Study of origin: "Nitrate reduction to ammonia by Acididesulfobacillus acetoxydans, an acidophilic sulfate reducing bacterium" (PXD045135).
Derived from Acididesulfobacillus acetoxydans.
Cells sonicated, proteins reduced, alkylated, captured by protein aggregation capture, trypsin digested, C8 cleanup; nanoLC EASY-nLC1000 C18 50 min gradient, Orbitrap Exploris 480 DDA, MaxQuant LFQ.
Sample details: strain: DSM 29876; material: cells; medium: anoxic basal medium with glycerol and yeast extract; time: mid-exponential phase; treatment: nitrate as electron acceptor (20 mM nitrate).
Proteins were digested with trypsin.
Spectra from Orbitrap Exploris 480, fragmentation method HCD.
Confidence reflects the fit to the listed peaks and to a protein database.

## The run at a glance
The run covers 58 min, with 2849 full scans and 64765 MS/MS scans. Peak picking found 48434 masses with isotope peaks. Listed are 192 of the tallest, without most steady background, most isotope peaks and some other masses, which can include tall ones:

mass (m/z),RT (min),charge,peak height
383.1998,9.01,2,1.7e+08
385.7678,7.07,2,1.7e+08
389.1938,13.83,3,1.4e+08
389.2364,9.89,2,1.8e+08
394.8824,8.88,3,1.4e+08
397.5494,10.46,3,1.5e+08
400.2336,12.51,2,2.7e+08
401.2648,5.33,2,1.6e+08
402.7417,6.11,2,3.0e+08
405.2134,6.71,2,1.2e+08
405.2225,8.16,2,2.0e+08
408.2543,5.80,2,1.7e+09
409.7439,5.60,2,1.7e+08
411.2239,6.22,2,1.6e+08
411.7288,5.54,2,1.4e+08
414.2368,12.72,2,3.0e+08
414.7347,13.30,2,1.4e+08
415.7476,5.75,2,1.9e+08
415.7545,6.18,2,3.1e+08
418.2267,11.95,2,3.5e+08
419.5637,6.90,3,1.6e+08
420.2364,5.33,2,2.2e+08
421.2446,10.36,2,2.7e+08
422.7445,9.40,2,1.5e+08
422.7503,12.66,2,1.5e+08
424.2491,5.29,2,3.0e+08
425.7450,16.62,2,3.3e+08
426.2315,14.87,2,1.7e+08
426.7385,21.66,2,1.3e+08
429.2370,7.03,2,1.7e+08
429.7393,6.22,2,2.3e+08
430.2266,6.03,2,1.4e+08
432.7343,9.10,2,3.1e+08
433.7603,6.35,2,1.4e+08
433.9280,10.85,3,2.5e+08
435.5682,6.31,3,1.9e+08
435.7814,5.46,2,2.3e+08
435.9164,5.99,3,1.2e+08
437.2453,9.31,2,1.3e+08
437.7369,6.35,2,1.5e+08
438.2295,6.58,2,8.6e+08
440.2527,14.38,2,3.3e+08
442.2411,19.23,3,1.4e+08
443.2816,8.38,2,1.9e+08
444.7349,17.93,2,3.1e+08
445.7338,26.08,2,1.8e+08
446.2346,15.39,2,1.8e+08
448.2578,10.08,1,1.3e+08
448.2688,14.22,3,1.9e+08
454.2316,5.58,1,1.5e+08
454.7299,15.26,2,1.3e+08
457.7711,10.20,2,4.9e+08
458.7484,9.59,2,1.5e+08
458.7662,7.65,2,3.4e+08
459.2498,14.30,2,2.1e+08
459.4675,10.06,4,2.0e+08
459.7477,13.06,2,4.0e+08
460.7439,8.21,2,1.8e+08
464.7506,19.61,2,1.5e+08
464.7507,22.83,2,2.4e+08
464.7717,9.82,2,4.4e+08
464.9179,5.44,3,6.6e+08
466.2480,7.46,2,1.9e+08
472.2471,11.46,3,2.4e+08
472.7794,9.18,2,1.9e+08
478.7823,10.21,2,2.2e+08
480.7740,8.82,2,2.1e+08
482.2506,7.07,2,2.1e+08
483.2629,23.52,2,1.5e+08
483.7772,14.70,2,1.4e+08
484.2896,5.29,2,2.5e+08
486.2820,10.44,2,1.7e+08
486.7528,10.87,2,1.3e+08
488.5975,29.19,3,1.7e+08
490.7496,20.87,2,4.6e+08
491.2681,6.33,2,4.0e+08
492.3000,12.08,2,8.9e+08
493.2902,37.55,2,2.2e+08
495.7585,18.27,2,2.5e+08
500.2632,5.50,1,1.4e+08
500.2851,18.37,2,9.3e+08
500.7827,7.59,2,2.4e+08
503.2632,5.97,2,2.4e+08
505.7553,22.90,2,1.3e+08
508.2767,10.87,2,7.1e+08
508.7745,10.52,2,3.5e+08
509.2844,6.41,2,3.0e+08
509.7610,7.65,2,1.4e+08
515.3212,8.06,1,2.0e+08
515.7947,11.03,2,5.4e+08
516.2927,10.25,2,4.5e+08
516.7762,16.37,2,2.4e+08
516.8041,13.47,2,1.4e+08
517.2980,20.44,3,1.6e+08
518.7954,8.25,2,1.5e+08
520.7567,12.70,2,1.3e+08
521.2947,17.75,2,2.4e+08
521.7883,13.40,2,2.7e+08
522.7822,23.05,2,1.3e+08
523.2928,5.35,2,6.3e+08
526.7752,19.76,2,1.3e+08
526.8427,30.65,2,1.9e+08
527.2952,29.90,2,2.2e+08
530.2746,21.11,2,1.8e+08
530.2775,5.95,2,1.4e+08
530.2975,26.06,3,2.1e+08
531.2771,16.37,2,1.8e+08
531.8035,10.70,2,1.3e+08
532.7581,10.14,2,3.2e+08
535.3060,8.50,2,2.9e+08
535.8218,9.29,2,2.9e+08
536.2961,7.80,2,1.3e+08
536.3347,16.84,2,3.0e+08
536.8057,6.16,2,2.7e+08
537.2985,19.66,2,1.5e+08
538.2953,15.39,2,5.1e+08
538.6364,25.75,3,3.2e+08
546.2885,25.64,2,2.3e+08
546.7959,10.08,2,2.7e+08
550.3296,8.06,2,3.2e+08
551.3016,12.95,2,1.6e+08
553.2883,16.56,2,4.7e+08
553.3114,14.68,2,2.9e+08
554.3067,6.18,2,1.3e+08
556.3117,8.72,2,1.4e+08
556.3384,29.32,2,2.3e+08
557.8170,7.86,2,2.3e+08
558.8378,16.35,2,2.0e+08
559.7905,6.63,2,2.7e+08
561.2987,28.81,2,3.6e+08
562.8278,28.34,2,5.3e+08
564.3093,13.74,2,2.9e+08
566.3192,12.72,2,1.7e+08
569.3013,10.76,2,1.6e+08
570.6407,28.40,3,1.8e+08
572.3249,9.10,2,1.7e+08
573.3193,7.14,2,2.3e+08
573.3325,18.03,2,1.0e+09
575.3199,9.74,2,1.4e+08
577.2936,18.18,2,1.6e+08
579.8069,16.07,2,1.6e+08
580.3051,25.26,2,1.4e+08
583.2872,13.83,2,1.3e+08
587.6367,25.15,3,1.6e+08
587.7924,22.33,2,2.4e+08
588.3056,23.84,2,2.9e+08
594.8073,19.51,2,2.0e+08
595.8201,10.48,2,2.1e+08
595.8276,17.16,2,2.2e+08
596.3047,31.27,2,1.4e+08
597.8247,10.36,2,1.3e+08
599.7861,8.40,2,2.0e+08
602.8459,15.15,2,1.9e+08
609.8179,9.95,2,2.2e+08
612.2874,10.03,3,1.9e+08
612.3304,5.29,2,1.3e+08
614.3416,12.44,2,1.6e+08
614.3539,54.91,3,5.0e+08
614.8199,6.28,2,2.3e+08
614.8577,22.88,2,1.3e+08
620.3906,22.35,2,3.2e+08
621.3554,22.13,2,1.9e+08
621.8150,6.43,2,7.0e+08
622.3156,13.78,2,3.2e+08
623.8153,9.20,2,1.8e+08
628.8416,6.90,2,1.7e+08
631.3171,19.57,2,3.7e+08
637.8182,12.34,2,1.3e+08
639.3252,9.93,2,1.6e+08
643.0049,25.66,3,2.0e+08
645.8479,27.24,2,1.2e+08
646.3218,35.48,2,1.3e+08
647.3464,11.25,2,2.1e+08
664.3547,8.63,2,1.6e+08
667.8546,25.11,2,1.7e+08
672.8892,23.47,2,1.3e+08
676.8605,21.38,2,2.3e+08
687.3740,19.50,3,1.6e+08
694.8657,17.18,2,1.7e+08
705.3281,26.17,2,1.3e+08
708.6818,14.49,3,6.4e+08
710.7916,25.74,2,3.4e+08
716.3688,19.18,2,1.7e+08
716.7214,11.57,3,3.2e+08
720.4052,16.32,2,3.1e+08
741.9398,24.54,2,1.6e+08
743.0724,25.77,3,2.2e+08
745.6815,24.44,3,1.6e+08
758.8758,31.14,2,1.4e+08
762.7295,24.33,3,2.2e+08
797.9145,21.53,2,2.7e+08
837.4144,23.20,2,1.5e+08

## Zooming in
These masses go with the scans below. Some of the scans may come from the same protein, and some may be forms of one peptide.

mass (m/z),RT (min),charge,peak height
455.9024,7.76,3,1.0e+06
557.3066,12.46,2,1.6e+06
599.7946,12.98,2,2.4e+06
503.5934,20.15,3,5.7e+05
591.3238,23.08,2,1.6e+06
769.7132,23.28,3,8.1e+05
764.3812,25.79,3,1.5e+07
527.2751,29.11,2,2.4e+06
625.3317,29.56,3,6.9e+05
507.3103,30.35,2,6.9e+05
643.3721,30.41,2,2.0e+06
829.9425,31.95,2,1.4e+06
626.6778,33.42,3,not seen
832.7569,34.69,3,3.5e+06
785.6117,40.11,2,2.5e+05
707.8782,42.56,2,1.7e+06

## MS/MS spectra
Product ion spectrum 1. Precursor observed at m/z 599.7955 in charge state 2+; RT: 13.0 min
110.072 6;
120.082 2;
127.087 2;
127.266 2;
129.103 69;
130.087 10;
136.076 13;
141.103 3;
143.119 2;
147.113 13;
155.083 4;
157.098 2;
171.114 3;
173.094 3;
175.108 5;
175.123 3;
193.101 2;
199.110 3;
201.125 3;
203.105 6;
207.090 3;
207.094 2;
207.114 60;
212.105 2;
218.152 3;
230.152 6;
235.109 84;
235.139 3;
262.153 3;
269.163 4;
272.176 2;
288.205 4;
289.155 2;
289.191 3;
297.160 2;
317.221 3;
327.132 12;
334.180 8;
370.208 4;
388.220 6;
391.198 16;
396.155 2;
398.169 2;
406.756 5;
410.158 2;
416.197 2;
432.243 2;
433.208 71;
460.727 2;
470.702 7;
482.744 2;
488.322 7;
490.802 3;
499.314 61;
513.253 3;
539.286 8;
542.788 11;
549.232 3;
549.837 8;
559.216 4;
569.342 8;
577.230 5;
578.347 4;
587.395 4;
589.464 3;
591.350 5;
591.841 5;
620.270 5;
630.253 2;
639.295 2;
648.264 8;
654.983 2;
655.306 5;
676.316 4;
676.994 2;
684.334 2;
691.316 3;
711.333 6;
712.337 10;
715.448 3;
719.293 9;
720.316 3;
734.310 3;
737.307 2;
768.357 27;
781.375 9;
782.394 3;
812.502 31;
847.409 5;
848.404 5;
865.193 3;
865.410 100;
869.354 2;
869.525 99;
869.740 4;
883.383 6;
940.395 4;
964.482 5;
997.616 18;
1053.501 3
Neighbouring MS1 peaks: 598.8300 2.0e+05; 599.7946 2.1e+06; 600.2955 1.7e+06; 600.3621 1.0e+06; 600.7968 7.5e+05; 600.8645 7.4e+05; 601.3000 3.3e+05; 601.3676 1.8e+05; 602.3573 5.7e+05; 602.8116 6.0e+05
ID: AYVPGGDSYAAK
Reliability: 99%
Peak labels: 865.41 is y9+, 235.11 is b2+, 433.21 is y9++, 129.10 is y1-H2O+, 207.11 is a2+, 768.36 is y8+, 147.11 is y1+, 136.08 is imm(Y), 327.13 is internal PGGD, 130.09 is y1-NH3+, 334.18 is b3+, 539.29 is y5+, 711.33 is y7+, 964.48 is y10+, 577.23 is internal PGGDSY, 847.41 is y9-H2O+, 155.08 is internal PG, 218.15 is y2+, 289.19 is y3+, 201.13 is y2-NH3+, 482.74 is y10++, 127.09 is internal PG-CO, 212.11 is internal PGG
Probably co-isolated: TTKGPQVLLSR (2+, m/z 600.36): 203.11 is b2+, 262.15 is y2+, 388.22 is b4+, 488.32 is y4+, 587.40 is y5+, 715.45 is y6+, 812.50 is y7+, 869.53 is y8+, 997.62 is y9+

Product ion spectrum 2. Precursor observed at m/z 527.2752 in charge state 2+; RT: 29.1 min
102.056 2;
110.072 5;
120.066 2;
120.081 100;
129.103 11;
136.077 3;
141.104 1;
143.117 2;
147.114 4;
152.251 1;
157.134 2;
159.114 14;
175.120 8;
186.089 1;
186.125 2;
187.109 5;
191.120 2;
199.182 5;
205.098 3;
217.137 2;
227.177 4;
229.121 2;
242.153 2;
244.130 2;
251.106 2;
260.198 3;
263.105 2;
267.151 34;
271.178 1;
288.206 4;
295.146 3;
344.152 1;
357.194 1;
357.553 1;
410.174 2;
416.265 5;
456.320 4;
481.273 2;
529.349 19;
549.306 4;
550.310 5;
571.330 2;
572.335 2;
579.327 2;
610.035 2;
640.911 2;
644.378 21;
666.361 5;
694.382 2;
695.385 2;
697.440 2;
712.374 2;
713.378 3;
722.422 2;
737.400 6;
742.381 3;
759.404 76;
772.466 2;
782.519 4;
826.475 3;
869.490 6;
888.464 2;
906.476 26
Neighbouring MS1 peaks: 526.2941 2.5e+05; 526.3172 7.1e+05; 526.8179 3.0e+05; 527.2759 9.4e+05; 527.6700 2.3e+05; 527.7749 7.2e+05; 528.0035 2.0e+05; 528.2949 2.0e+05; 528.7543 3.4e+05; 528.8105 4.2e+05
ID: FFDDLQIR
Reliability: 99%
Peak labels: 120.08 is imm(F), 759.40 is y6+, 267.15 is a2+, 906.48 is y7+, 644.38 is y5+, 529.35 is y4+, 175.12 is y1+, 416.27 is y3+, 288.21 is y2+, 295.15 is b2+, 742.38 is y6-NH3+, 229.12 is internal DL, 410.17 is b3+, 242.15 is internal LQ, 263.11 is internal FD, 888.46 is y7-H2O+, 271.18 is y2-NH3+

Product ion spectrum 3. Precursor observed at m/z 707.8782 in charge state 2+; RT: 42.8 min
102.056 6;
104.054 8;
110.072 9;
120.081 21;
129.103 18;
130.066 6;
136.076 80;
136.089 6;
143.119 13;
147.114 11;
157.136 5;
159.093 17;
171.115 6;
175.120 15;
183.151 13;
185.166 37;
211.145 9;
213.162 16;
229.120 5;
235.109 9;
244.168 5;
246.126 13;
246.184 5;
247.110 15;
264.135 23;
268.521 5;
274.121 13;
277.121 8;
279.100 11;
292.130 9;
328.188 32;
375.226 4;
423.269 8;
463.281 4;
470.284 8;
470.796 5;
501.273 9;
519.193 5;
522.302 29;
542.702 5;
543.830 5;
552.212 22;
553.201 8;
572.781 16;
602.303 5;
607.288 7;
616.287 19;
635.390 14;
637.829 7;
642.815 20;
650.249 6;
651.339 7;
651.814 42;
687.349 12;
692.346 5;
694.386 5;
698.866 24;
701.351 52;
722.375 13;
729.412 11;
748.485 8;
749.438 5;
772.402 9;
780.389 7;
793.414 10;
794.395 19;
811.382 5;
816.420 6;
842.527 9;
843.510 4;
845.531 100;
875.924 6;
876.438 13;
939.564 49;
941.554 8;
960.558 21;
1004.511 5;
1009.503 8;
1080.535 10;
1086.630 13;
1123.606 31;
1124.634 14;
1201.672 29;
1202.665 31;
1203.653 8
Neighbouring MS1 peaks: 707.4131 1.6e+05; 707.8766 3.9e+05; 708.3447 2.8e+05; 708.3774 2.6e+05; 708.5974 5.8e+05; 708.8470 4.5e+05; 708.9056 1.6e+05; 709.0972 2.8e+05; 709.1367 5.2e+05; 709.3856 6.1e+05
ID: QYYDPLISFLR
Reliability: 99%
Peak labels: 845.53 is y7+, 136.08 is imm(Y), 1123.61 is y9+, 522.30 is y4+, 698.87 is parent-H2O++, 264.14 is a2+, 552.21 is b4-H2O+, 960.56 is y8+, 120.08 is imm(F), 175.12 is y1+, 635.39 is y5+, 274.12 is b2-H2O+, 292.13 is b2+, 553.20 is b4-NH3+, 748.49 is y6+, 423.27 is y7++, 650.25 is b5-NH3+
Probably co-isolated: AGGRIPENPHDSAVWYADTAAEFEVK (4+, m/z 708.35): 147.11 is y1+, 246.18 is y2+, 375.23 is y3+, 651.34 is y5+, 722.38 is y6+, 793.41 is y7+, 1080.54 is y10+

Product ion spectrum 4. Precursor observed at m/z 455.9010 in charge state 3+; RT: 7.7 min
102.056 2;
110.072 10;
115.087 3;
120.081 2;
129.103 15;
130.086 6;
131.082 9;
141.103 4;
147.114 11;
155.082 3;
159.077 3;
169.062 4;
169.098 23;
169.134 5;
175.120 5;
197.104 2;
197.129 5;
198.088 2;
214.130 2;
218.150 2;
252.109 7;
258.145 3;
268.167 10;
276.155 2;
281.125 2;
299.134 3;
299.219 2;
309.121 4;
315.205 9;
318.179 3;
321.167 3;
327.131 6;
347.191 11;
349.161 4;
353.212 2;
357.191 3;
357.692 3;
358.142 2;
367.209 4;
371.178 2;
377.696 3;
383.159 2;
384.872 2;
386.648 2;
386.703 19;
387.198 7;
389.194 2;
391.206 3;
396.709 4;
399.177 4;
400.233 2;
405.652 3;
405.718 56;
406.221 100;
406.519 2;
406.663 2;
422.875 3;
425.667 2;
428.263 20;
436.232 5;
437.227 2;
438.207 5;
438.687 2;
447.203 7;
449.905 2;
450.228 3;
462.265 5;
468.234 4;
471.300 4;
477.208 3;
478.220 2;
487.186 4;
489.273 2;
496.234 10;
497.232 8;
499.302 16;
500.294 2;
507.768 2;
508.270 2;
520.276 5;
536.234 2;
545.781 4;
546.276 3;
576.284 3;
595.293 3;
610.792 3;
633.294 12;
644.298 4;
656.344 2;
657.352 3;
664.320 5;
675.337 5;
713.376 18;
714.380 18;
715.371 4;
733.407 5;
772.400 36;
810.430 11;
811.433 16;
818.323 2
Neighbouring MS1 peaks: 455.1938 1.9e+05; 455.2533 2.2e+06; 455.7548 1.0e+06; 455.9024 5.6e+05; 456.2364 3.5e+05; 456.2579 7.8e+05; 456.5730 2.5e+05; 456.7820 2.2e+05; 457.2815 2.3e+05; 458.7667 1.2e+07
ID: unknown

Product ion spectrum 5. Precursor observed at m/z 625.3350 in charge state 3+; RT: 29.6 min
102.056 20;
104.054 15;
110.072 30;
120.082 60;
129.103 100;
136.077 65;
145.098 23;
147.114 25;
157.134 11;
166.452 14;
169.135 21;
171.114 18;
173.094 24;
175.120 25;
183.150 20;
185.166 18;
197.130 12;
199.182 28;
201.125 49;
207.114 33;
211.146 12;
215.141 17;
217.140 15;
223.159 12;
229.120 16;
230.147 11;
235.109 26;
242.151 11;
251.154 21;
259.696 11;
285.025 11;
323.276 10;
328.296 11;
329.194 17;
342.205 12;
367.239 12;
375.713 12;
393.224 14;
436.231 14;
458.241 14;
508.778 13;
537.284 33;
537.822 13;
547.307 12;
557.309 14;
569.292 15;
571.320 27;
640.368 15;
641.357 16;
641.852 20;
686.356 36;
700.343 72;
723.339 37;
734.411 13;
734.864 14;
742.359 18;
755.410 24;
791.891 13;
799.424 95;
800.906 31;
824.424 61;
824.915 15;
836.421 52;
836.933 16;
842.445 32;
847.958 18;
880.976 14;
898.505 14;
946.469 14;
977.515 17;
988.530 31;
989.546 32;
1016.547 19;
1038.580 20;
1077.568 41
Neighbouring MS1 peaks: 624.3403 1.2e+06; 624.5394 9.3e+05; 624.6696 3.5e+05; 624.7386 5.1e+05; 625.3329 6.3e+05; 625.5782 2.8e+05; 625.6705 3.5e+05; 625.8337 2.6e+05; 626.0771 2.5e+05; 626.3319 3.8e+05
ID: HLYLLDSPVLSDMDKK
Reliability: 90%
Peak labels: 129.10 is y1-H2O+, 136.08 is imm(Y), 824.42 is b7-H2O+, 836.42 is y7+, 723.34 is y6+, 842.45 is b7+, 110.07 is imm(H), 147.11 is y1+, 755.41 is b6+, 251.15 is b2+, 1038.58 is b9+, 104.05 is imm(M), 342.21 is internal LLD, 223.16 is a2+
Probably co-isolated: KGIKFQNGDPLTADDVVYTFNR (4+, m/z 625.33): 175.12 is y1+, 436.23 is y3+, 537.28 is y4+, 700.34 is y5+, 988.53 is b9+

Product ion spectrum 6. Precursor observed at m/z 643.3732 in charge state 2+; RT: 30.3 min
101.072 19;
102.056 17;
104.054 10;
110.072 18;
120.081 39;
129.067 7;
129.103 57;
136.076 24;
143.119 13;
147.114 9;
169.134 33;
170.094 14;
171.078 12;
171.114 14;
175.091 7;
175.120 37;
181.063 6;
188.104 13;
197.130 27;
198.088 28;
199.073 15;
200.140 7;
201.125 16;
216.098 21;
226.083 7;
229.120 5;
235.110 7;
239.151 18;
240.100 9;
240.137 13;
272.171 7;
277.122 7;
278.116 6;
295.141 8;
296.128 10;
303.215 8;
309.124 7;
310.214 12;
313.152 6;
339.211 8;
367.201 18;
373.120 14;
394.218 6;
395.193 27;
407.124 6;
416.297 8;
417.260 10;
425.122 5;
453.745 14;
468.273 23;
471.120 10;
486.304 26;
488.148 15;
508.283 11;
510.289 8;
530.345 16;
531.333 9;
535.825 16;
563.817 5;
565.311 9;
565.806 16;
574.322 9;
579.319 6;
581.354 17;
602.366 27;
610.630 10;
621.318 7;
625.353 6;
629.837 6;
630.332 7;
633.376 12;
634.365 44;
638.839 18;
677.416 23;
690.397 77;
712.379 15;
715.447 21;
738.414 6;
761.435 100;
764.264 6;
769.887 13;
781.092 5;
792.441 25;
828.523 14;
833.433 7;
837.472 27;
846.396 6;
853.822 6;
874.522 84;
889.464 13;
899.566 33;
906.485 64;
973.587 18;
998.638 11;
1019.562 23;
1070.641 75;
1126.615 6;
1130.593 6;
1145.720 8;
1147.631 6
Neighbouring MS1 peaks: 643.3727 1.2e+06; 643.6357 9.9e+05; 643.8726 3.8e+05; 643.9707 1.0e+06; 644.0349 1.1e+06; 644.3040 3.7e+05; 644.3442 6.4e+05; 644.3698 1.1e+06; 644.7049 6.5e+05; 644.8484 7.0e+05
ID: QSPVLAGFPTLR
Reliability: 99%
Peak labels: 761.44 is y7+, 874.52 is y8+, 690.40 is y6+, 1070.64 is y10+, 634.37 is parent-H2O++, 120.08 is imm(F), 175.12 is y1+, 198.09 is b2-H2O+, 395.19 is b4-NH3+, 486.30 is y4+, 216.10 is b2+, 101.07 is a1+, 973.59 is y9+, 535.83 is y10++, 199.07 is b2-NH3+, 188.10 is a2+, 310.21 is internal PVL, 633.38 is y5+, 508.28 is b5-NH3+, 296.13 is b3-NH3+, 295.14 is b3-H2O+, 579.32 is b6-NH3+, 313.15 is b3+
Probably co-isolated: ENM(+15.99)DFEQINDFLNKR (3+, m/z 643.64): 303.22 is y2+, 417.26 is y3+, 530.35 is y4+, 677.42 is y5+, 792.44 is y6+, 906.49 is y7+, 1147.63 is y9+

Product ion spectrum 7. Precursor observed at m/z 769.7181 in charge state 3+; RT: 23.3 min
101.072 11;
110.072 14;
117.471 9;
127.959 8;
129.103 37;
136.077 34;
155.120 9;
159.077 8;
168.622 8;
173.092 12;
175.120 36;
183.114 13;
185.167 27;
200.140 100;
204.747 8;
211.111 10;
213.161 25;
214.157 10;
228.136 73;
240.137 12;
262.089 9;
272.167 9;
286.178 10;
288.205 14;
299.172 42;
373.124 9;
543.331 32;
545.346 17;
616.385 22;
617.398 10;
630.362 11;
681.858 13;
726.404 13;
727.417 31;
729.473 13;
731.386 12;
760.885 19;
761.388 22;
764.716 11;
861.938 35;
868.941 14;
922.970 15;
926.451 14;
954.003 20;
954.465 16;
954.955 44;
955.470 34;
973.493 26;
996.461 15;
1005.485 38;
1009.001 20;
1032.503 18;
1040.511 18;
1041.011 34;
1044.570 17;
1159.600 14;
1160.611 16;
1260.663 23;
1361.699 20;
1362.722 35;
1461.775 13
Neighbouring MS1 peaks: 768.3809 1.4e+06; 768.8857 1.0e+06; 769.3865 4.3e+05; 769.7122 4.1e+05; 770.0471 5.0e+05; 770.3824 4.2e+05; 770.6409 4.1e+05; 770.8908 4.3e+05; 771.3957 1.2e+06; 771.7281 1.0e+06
ID: NLATGEGGM(+15.99)VTTDDEALAEKIR
Reliability: 99%
Peak labels: 200.14 is a2+, 228.14 is b2+, 299.17 is b3+, 175.12 is y1+, 1041.01 is y20++ 13C, 1260.66 is y11+, 616.39 is y5+, 1361.70 is y12+, 1040.51 is y20++, 1044.57 is y9+, 545.35 is y4+, 954.47 is y18++, 1160.61 is y10+ 13C, 996.46 is y19-NH3++, 288.21 is y2+, 1159.60 is y10+, 729.47 is y6+, 286.18 is internal LAT, 211.11 is b2-NH3+, 262.09 is internal GGM(+15.99)

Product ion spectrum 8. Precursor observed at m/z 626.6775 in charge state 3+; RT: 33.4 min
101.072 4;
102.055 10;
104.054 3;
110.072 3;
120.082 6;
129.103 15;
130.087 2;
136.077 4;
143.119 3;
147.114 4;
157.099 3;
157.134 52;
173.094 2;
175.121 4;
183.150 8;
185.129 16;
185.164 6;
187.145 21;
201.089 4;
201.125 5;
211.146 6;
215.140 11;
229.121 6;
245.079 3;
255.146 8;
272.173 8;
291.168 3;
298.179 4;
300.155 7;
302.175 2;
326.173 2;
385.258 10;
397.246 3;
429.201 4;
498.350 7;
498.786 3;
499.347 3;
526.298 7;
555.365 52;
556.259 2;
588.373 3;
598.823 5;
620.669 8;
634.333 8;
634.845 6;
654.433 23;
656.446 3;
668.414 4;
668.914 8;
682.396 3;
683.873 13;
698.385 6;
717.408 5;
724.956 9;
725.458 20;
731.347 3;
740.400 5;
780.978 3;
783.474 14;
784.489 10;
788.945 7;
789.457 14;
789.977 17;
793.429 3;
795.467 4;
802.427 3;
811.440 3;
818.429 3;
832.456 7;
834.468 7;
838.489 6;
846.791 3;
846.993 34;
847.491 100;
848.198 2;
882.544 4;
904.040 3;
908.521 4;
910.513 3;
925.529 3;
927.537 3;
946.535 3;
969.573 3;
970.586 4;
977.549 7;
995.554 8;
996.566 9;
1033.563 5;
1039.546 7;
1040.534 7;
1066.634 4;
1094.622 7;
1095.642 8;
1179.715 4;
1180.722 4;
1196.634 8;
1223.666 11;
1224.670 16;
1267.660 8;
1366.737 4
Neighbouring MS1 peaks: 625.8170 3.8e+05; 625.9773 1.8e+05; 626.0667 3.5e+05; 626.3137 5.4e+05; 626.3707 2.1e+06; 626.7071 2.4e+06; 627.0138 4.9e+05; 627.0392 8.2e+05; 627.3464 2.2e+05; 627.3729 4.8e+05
ID: EAMLNKDVEFIKELAK
Reliability: 90%
Peak labels: 129.10 is y1-H2O+, 102.06 is a1+, 620.67 is parent-H2O+++, 120.08 is imm(F), 201.13 is y2-NH3+, 717.41 is y12++, 147.11 is y1+, 201.09 is b2+, 104.05 is imm(M), 588.37 is y5+, 173.09 is a2+, 130.09 is y1-NH3+
Probably co-isolated: ALDEIRPISVEVGLLPR (3+, m/z 626.37): 175.12 is y1+, 185.13 is b2+, 272.17 is y2+, 300.16 is b3+, 385.26 is y3+, 429.20 is b4+, 555.37 is y5+, 654.43 is y6+, 698.39 is b6+, 783.47 is y7+, 882.54 is y8+, 908.52 is b8+, 969.57 is y9+, 995.55 is b9+, 1094.62 is b10+, 1179.72 is y11+, 1223.67 is b11+

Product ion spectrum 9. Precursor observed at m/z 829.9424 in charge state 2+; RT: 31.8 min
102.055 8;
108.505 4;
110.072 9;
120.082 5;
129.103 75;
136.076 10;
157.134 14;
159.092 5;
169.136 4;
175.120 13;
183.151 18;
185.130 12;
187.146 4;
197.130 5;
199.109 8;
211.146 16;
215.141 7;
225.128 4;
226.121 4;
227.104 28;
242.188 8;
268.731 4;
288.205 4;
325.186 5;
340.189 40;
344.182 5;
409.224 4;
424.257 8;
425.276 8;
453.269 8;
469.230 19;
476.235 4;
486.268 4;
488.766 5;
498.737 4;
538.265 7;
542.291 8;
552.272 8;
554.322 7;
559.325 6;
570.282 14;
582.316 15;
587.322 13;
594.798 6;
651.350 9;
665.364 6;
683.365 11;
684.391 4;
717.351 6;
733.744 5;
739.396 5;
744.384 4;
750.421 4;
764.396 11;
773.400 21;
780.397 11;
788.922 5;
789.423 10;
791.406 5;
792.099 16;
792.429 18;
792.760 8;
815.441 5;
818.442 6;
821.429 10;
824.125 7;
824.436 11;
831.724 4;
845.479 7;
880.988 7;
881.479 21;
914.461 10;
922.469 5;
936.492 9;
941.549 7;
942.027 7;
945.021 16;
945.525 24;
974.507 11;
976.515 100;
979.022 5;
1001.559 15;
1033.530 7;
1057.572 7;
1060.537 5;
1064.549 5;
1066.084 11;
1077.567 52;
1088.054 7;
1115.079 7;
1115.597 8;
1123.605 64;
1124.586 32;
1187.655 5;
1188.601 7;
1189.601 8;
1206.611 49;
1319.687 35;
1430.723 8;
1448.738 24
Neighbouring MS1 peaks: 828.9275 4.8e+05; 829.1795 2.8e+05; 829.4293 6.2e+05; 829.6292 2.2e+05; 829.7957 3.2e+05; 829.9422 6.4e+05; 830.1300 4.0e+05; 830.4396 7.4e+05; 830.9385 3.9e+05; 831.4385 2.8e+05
ID: LPELETPVELEYAR
Reliability: 99%
Peak labels: 976.52 is y8+, 1077.57 is y9+, 1206.61 is y10+, 340.19 is b3+, 1319.69 is y11+, 1448.74 is y12+, 773.40 is y13++, 469.23 is internal PELE, 183.15 is a2+, 211.15 is b2+, 582.32 is b5+, 570.28 is internal PELET, 175.12 is y1+, 764.40 is y13-H2O++, 683.37 is b6+, 780.40 is y6+, 821.43 is parent-NH3++, 136.08 is imm(Y), 651.35 is y5+, 453.27 is b4+, 1430.72 is y12-H2O+, 1189.60 is y10-H2O+ 13C, 425.28 is a4+, 102.06 is imm(E), 554.32 is a5+, 1188.60 is y10-H2O+, 538.27 is y4+, 665.36 is b6-H2O+, 594.80 is y10-H2O++, 344.18 is internal LET, 1060.54 is y9-NH3+, 488.77 is y8++, 409.22 is y3+

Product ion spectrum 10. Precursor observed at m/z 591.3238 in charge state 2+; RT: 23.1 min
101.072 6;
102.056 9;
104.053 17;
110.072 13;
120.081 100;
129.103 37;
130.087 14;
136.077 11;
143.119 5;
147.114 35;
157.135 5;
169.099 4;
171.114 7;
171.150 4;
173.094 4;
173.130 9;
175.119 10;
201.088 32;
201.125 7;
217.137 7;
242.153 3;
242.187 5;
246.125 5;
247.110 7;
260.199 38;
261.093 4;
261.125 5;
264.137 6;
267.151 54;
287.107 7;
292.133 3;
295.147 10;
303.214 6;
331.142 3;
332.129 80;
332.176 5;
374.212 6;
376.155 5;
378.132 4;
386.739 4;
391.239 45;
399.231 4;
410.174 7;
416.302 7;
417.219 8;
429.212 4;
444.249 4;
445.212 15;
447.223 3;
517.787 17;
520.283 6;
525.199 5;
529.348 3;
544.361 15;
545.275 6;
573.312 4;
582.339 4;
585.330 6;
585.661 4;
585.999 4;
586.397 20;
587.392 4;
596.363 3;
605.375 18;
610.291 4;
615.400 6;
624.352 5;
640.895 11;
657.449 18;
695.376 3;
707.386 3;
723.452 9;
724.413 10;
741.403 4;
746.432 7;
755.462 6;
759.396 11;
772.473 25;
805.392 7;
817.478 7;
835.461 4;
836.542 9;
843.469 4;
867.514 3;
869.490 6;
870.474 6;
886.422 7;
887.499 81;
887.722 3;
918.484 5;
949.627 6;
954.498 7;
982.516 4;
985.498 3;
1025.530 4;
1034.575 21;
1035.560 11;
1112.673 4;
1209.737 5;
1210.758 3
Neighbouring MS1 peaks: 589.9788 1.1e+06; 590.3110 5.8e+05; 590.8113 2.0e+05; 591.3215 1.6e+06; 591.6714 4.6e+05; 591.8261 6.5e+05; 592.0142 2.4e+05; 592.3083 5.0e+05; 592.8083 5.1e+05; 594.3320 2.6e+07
Compared with scan 2, this peptide measures about 128.10 Da heavier. Shared peaks include scan 2's b2+ and b3+. Shifted by that mass: that scan's y1+ to 303.21 (y2+ here), y2+ to 416.30 (y3+ here), y3+ to 544.36 (y4+ here), y4+ to 657.45 (y5+ here), y5+ to 772.47 (y6+ here).
ID: FFDDLQIRK
Reliability: 99%
Peak labels: 120.08 is imm(F), 887.50 is y7+, 267.15 is a2+, 129.10 is y1-H2O+, 147.11 is y1+, 772.47 is y6+, 1034.58 is y8+, 657.45 is y5+, 517.79 is y8++, 544.36 is y4+, 130.09 is y1-NH3+, 295.15 is b2+, 410.17 is b3+, 416.30 is y3+, 101.07 is imm(Q), 303.21 is y2+, 870.47 is y7-NH3+, 869.49 is y7-H2O+, 525.20 is b4+, 386.74 is y6++, 378.13 is internal FDD, 444.25 is y7++
Probably co-isolated: QYTVAPYLIHPLTKK (3+, m/z 591.35): 292.13 is b2+, 586.40 is y5+, 723.45 is y6+, 836.54 is y7+, 949.63 is y8+, 1209.74 is y10+

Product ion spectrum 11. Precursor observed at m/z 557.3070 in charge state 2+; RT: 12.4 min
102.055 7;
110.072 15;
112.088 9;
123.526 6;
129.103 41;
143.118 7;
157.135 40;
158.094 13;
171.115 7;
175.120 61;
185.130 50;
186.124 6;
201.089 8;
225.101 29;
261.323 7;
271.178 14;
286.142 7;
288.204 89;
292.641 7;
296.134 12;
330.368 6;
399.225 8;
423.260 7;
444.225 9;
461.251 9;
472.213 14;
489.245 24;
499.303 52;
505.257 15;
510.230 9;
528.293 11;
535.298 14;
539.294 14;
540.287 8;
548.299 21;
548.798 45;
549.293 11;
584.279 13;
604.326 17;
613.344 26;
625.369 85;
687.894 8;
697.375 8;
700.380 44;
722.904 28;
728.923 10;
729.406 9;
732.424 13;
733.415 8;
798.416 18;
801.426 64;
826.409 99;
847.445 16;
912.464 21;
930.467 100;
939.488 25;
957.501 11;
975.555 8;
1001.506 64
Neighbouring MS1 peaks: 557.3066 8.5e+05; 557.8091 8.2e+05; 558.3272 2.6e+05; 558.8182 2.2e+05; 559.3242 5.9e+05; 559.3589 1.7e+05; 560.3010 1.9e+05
ID: GPDRISAELR
Reliability: 90%
Peak labels: 826.41 is b8+, 288.20 is y2+, 175.12 is y1+, 548.80 is parent-NH3++, 939.49 is b9+, 548.30 is parent-H2O++, 798.42 is a8+, 271.18 is y2-NH3+, 539.29 is b5+, 158.09 is y1-NH3+, 461.25 is b9-H2O++, 112.09 is imm(R-NH3), 697.38 is b7+, 102.06 is imm(E)
Probably co-isolated: SHAVDLAKDKVAMQR (3+, m/z 556.97): 225.10 is b2+, 296.13 is b3+, 505.26 is y4+, 510.23 is b5+, 604.33 is y5+, 732.42 is y6+, 847.45 is y7+

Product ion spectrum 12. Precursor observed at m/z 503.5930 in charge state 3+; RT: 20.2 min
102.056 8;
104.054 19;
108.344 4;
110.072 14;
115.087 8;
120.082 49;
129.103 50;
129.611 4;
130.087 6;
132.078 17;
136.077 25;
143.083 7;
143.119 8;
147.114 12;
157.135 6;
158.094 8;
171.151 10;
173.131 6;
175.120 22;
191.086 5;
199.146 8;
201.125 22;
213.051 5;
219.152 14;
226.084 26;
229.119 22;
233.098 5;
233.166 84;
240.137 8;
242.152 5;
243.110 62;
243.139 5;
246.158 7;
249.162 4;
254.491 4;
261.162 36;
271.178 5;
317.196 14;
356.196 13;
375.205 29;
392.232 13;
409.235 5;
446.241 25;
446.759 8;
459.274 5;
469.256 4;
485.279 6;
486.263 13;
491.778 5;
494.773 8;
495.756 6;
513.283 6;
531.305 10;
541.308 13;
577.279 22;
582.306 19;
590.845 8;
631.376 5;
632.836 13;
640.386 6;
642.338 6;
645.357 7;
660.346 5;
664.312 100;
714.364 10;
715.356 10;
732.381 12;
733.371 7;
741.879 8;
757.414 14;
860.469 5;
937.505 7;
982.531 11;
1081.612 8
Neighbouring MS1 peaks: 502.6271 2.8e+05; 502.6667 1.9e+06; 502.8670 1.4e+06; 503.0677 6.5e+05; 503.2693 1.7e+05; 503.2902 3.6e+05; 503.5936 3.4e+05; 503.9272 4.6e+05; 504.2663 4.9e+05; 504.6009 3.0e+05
ID: GKTMLNSISMEAAR
Reliability: 99%
Peak labels: 664.31 is y6+, 446.24 is y4+, 577.28 is y5+, 175.12 is y1+, 104.05 is imm(M), 317.20 is y3+, 732.38 is b7+, 531.31 is b5+, 715.36 is b7-NH3+, 714.36 is b7-H2O+, 102.06 is imm(E), 158.09 is y1-NH3+, 246.16 is y2+, 513.28 is b5-H2O+

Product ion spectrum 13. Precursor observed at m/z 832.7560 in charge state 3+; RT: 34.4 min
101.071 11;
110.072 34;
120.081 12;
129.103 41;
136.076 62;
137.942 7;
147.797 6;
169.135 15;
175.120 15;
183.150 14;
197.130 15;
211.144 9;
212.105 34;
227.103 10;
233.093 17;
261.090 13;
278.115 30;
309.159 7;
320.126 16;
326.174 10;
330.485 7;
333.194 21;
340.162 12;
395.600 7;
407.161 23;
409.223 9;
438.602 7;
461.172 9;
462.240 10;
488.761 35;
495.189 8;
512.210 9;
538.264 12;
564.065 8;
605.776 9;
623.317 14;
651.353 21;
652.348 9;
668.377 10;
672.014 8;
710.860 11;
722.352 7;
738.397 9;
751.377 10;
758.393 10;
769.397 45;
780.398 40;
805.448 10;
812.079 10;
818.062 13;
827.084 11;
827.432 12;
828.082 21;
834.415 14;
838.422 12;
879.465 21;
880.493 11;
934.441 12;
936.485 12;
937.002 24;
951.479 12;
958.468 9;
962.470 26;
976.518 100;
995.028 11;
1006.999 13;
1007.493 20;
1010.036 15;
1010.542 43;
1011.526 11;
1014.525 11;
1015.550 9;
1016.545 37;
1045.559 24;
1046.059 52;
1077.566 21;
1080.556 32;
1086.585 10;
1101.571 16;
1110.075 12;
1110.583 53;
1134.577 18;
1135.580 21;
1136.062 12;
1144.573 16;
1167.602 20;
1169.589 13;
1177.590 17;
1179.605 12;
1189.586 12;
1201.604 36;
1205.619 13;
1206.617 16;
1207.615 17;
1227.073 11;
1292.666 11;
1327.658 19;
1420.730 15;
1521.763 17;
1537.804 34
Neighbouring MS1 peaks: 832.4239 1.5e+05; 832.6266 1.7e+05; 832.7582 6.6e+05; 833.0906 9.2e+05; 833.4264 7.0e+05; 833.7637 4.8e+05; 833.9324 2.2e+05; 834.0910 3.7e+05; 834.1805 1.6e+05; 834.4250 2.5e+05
Relative to scan 9, the neutral mass is about 837.38 Da heavier. Recurring here: that scan's y3+, y4+, y5+, y6+, y8+, y8++, y9+ and y10+. Moved by the same mass: that scan's b3+ to 1177.59 (b10+ here).
ID: YNEAFGRLPELETPVELEYAR
Reliability: 99%
Peak labels: 976.52 is y8+, 136.08 is imm(Y), 1046.06 is y18++ 13C, 780.40 is y6+, 488.76 is y8++, 278.12 is b2+, 1045.56 is y18++, 407.16 is b3+, 879.47 is y7+, 1077.57 is y9+, 651.35 is y5+, 1207.62 is y10+ 13C, 1177.59 is b10+, 1206.62 is y10+, 1101.57 is y19-NH3++, 1010.04 is y17++, 175.12 is y1+, 261.09 is b2-NH3+, 1110.08 is y19++, 1189.59 is y10-NH3+, 538.26 is y4+, 951.48 is b8+, 120.08 is imm(F), 934.44 is b8-NH3+, 827.08 is parent-NH3+++, 326.17 is y5++, 409.22 is y3+, 461.17 is b4-NH3+

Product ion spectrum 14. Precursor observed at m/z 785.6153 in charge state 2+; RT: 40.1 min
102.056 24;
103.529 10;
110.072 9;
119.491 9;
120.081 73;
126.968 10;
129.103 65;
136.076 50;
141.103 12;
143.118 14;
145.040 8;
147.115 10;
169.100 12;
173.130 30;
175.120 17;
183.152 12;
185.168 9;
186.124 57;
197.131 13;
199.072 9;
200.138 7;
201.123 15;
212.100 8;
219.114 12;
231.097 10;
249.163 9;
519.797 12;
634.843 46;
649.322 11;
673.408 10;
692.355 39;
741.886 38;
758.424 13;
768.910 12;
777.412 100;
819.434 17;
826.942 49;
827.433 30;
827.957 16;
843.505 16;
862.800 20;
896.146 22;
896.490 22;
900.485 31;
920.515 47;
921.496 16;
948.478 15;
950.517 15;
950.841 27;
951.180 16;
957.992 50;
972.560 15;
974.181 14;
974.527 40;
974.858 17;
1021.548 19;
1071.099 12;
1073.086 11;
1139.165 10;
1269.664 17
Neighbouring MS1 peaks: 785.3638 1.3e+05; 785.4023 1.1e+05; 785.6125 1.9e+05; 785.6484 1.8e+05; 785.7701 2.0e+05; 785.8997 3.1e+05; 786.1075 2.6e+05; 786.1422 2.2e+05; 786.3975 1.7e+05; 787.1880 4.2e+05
ID: unassigned

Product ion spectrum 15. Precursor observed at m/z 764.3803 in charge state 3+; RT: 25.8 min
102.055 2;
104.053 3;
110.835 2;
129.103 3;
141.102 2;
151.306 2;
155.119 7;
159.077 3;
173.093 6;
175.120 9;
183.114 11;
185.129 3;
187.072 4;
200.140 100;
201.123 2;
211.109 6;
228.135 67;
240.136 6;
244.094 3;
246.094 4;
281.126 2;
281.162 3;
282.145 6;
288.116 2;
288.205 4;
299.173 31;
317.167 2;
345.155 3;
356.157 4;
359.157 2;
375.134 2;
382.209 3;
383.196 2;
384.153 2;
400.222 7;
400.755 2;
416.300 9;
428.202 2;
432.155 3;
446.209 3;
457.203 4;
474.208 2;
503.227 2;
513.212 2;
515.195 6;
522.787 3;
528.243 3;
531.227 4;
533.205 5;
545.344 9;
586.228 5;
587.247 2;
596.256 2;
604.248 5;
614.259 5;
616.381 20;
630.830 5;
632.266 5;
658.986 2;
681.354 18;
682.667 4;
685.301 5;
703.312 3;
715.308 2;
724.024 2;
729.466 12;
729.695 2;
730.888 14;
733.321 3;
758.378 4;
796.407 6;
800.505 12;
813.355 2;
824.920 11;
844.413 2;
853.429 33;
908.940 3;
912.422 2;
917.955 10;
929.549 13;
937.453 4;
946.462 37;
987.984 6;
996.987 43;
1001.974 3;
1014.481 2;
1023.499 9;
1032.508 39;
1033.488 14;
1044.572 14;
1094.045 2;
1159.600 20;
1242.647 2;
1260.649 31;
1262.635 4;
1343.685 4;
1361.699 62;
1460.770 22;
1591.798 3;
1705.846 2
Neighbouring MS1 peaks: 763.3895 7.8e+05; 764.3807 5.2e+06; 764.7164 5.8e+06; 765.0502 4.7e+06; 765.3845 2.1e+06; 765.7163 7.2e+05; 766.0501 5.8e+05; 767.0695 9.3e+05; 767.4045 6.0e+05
Against scan 7, this peptide measures about 16.01 Da lighter. Shared peaks include that scan's y2+, y4+, y5+, y6+, y9+, y10+, y11+ and y12+. Moved by the same mass, divided by the ion's charge: scan 7's y18++ to 946.46, y20++ to 1032.51.
ID: NLATGEGGMVTTDDEALAEKIR
Reliability: 99%
Peak labels: 200.14 is a2+, 228.14 is b2+, 1361.70 is y12+, 996.99 is y19++, 1032.51 is y20++, 946.46 is y18++, 853.43 is y16++, 299.17 is b3+, 1260.65 is y11+, 1460.77 is y13+, 1159.60 is y10+, 616.38 is y5+, 681.35 is y12++, 1044.57 is y9+, 730.89 is y13++, 929.55 is y8+, 729.47 is y6+, 800.51 is y7+, 183.11 is internal VT-H2O, 824.92 is y15++, 917.96 is y17++, 545.34 is y4+, 175.12 is y1+, 1023.50 is y20-H2O++, 416.30 is y3+, 400.22 is b4+, 987.98 is y19-H2O++, 282.15 is b3-NH3+, 211.11 is b2-NH3+, 173.09 is internal AT, 796.41 is y14++, 630.83 is y11++, 758.38 is parent-H2O+++, 288.21 is y2+, 246.09 is internal GGM, 187.07 is internal GE, 937.45 is y18-H2O++, 1343.69 is y12-H2O+, 281.16 is b3-H2O+, 244.09 is internal GEG, 908.94 is y17-H2O++, 382.21 is b4-H2O+, 104.05 is imm(M), 1591.80 is y14+, 522.79 is y9++, 185.13 is internal LA, 159.08 is internal TG, 400.76 is y7++, 912.42 is b10-H2O+, 359.16 is internal ATGE, 1705.85 is y16+, 383.20 is b4-NH3+, 1242.65 is y11-H2O+, 102.06 is imm(E), 813.36 is b9-H2O+, 375.13 is internal EGGM, 201.12 is internal VT

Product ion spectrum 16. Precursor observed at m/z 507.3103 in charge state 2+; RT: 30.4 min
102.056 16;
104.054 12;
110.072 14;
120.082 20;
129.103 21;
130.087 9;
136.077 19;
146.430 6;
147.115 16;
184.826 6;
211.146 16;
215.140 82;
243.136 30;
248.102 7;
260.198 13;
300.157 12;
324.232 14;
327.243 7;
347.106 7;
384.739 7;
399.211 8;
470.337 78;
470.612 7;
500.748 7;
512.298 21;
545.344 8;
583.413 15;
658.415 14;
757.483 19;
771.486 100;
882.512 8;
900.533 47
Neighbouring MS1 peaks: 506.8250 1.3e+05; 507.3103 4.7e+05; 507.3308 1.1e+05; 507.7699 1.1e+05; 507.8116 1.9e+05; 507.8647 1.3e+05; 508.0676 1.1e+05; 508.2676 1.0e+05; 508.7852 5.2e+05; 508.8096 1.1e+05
ID: LEGMLPLIK
Reliability: 99%
Peak labels: 771.49 is y7+, 215.14 is a2+, 470.34 is y4+, 900.53 is y8+, 243.14 is b2+, 129.10 is y1-H2O+, 211.15 is internal LP, 147.12 is y1+, 102.06 is imm(E), 324.23 is internal LPL, 260.20 is y2+, 300.16 is b3+, 104.05 is imm(M), 130.09 is y1-NH3+, 399.21 is internal GMLP, 882.51 is y8-H2O+

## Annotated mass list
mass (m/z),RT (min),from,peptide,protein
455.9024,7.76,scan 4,not assigned,-
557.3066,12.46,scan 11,GPDRISAELR,Glycerol operon regulatory protein (A0A8S0Y1H7)
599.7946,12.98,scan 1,AYVPGGDSYAAK,ABC transporter periplasmic binding domain protein (A0A8S0WIB7)
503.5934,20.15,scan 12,GKTMLNSISMEAAR,Pterin binding enzyme (A0A8S0XB51)
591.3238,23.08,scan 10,FFDDLQIRK,Glycerol operon regulatory protein (A0A8S0Y1H7)
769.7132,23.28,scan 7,NLATGEGGM(+15.99)VTTDDEALAEKIR,DegT/DnrJ/EryC1/StrS aminotransferase family (A0A8S0WDW4)
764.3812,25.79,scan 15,NLATGEGGMVTTDDEALAEKIR,DegT/DnrJ/EryC1/StrS aminotransferase family (A0A8S0WDW4)
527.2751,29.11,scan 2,FFDDLQIR,Glycerol operon regulatory protein (A0A8S0Y1H7)
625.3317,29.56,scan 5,HLYLLDSPVLSDMDKK,AAA-ATPase-like protein (A0A8S0XBG6)
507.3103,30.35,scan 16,LEGMLPLIK,Pterin binding enzyme (A0A8S0XB51)
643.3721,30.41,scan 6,QSPVLAGFPTLR,ABC transporter periplasmic binding domain protein (A0A8S0WIB7)
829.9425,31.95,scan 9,LPELETPVELEYAR,DegT/DnrJ/EryC1/StrS aminotransferase family (A0A8S0WDW4)
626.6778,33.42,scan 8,EAMLNKDVEFIKELAK,Pterin binding enzyme (A0A8S0XB51)
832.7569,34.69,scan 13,YNEAFGRLPELETPVELEYAR,DegT/DnrJ/EryC1/StrS aminotransferase family (A0A8S0WDW4)
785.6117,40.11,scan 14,not assigned,-
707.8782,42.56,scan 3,QYYDPLISFLR,AAA-ATPase-like protein (A0A8S0XBG6)

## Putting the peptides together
- Scans 1 and 6: 2 peptides of ABC transporter periplasmic binding domain protein (DEACI_4055, A0A8S0WIB7). These scans cover residues 250-261 and 317-328 of its 376 residues.
- Scans 2, 10 and 11: 3 peptides of Glycerol operon regulatory protein (DEACI_0108, A0A8S0Y1H7). These scans cover residues 77-85 and 231-240 of its 254 residues.
- Scans 3 and 5: 2 peptides of AAA-ATPase-like protein (DEACI_1869, A0A8S0XBG6). These scans cover residues 123-138 and 190-200 of its 573 residues.
- Scans 7, 9, 13 and 15: 3 peptides of DegT/DnrJ/EryC1/StrS aminotransferase family (DEACI_0248, A0A8S0WDW4). These scans cover residues 186-207 and 270-290 of its 387 residues.
- Scans 8, 12 and 16: 3 peptides of Pterin binding enzyme (DEACI_1429, A0A8S0XB51). These scans cover residues 17-32 and 90-112 of its 263 residues.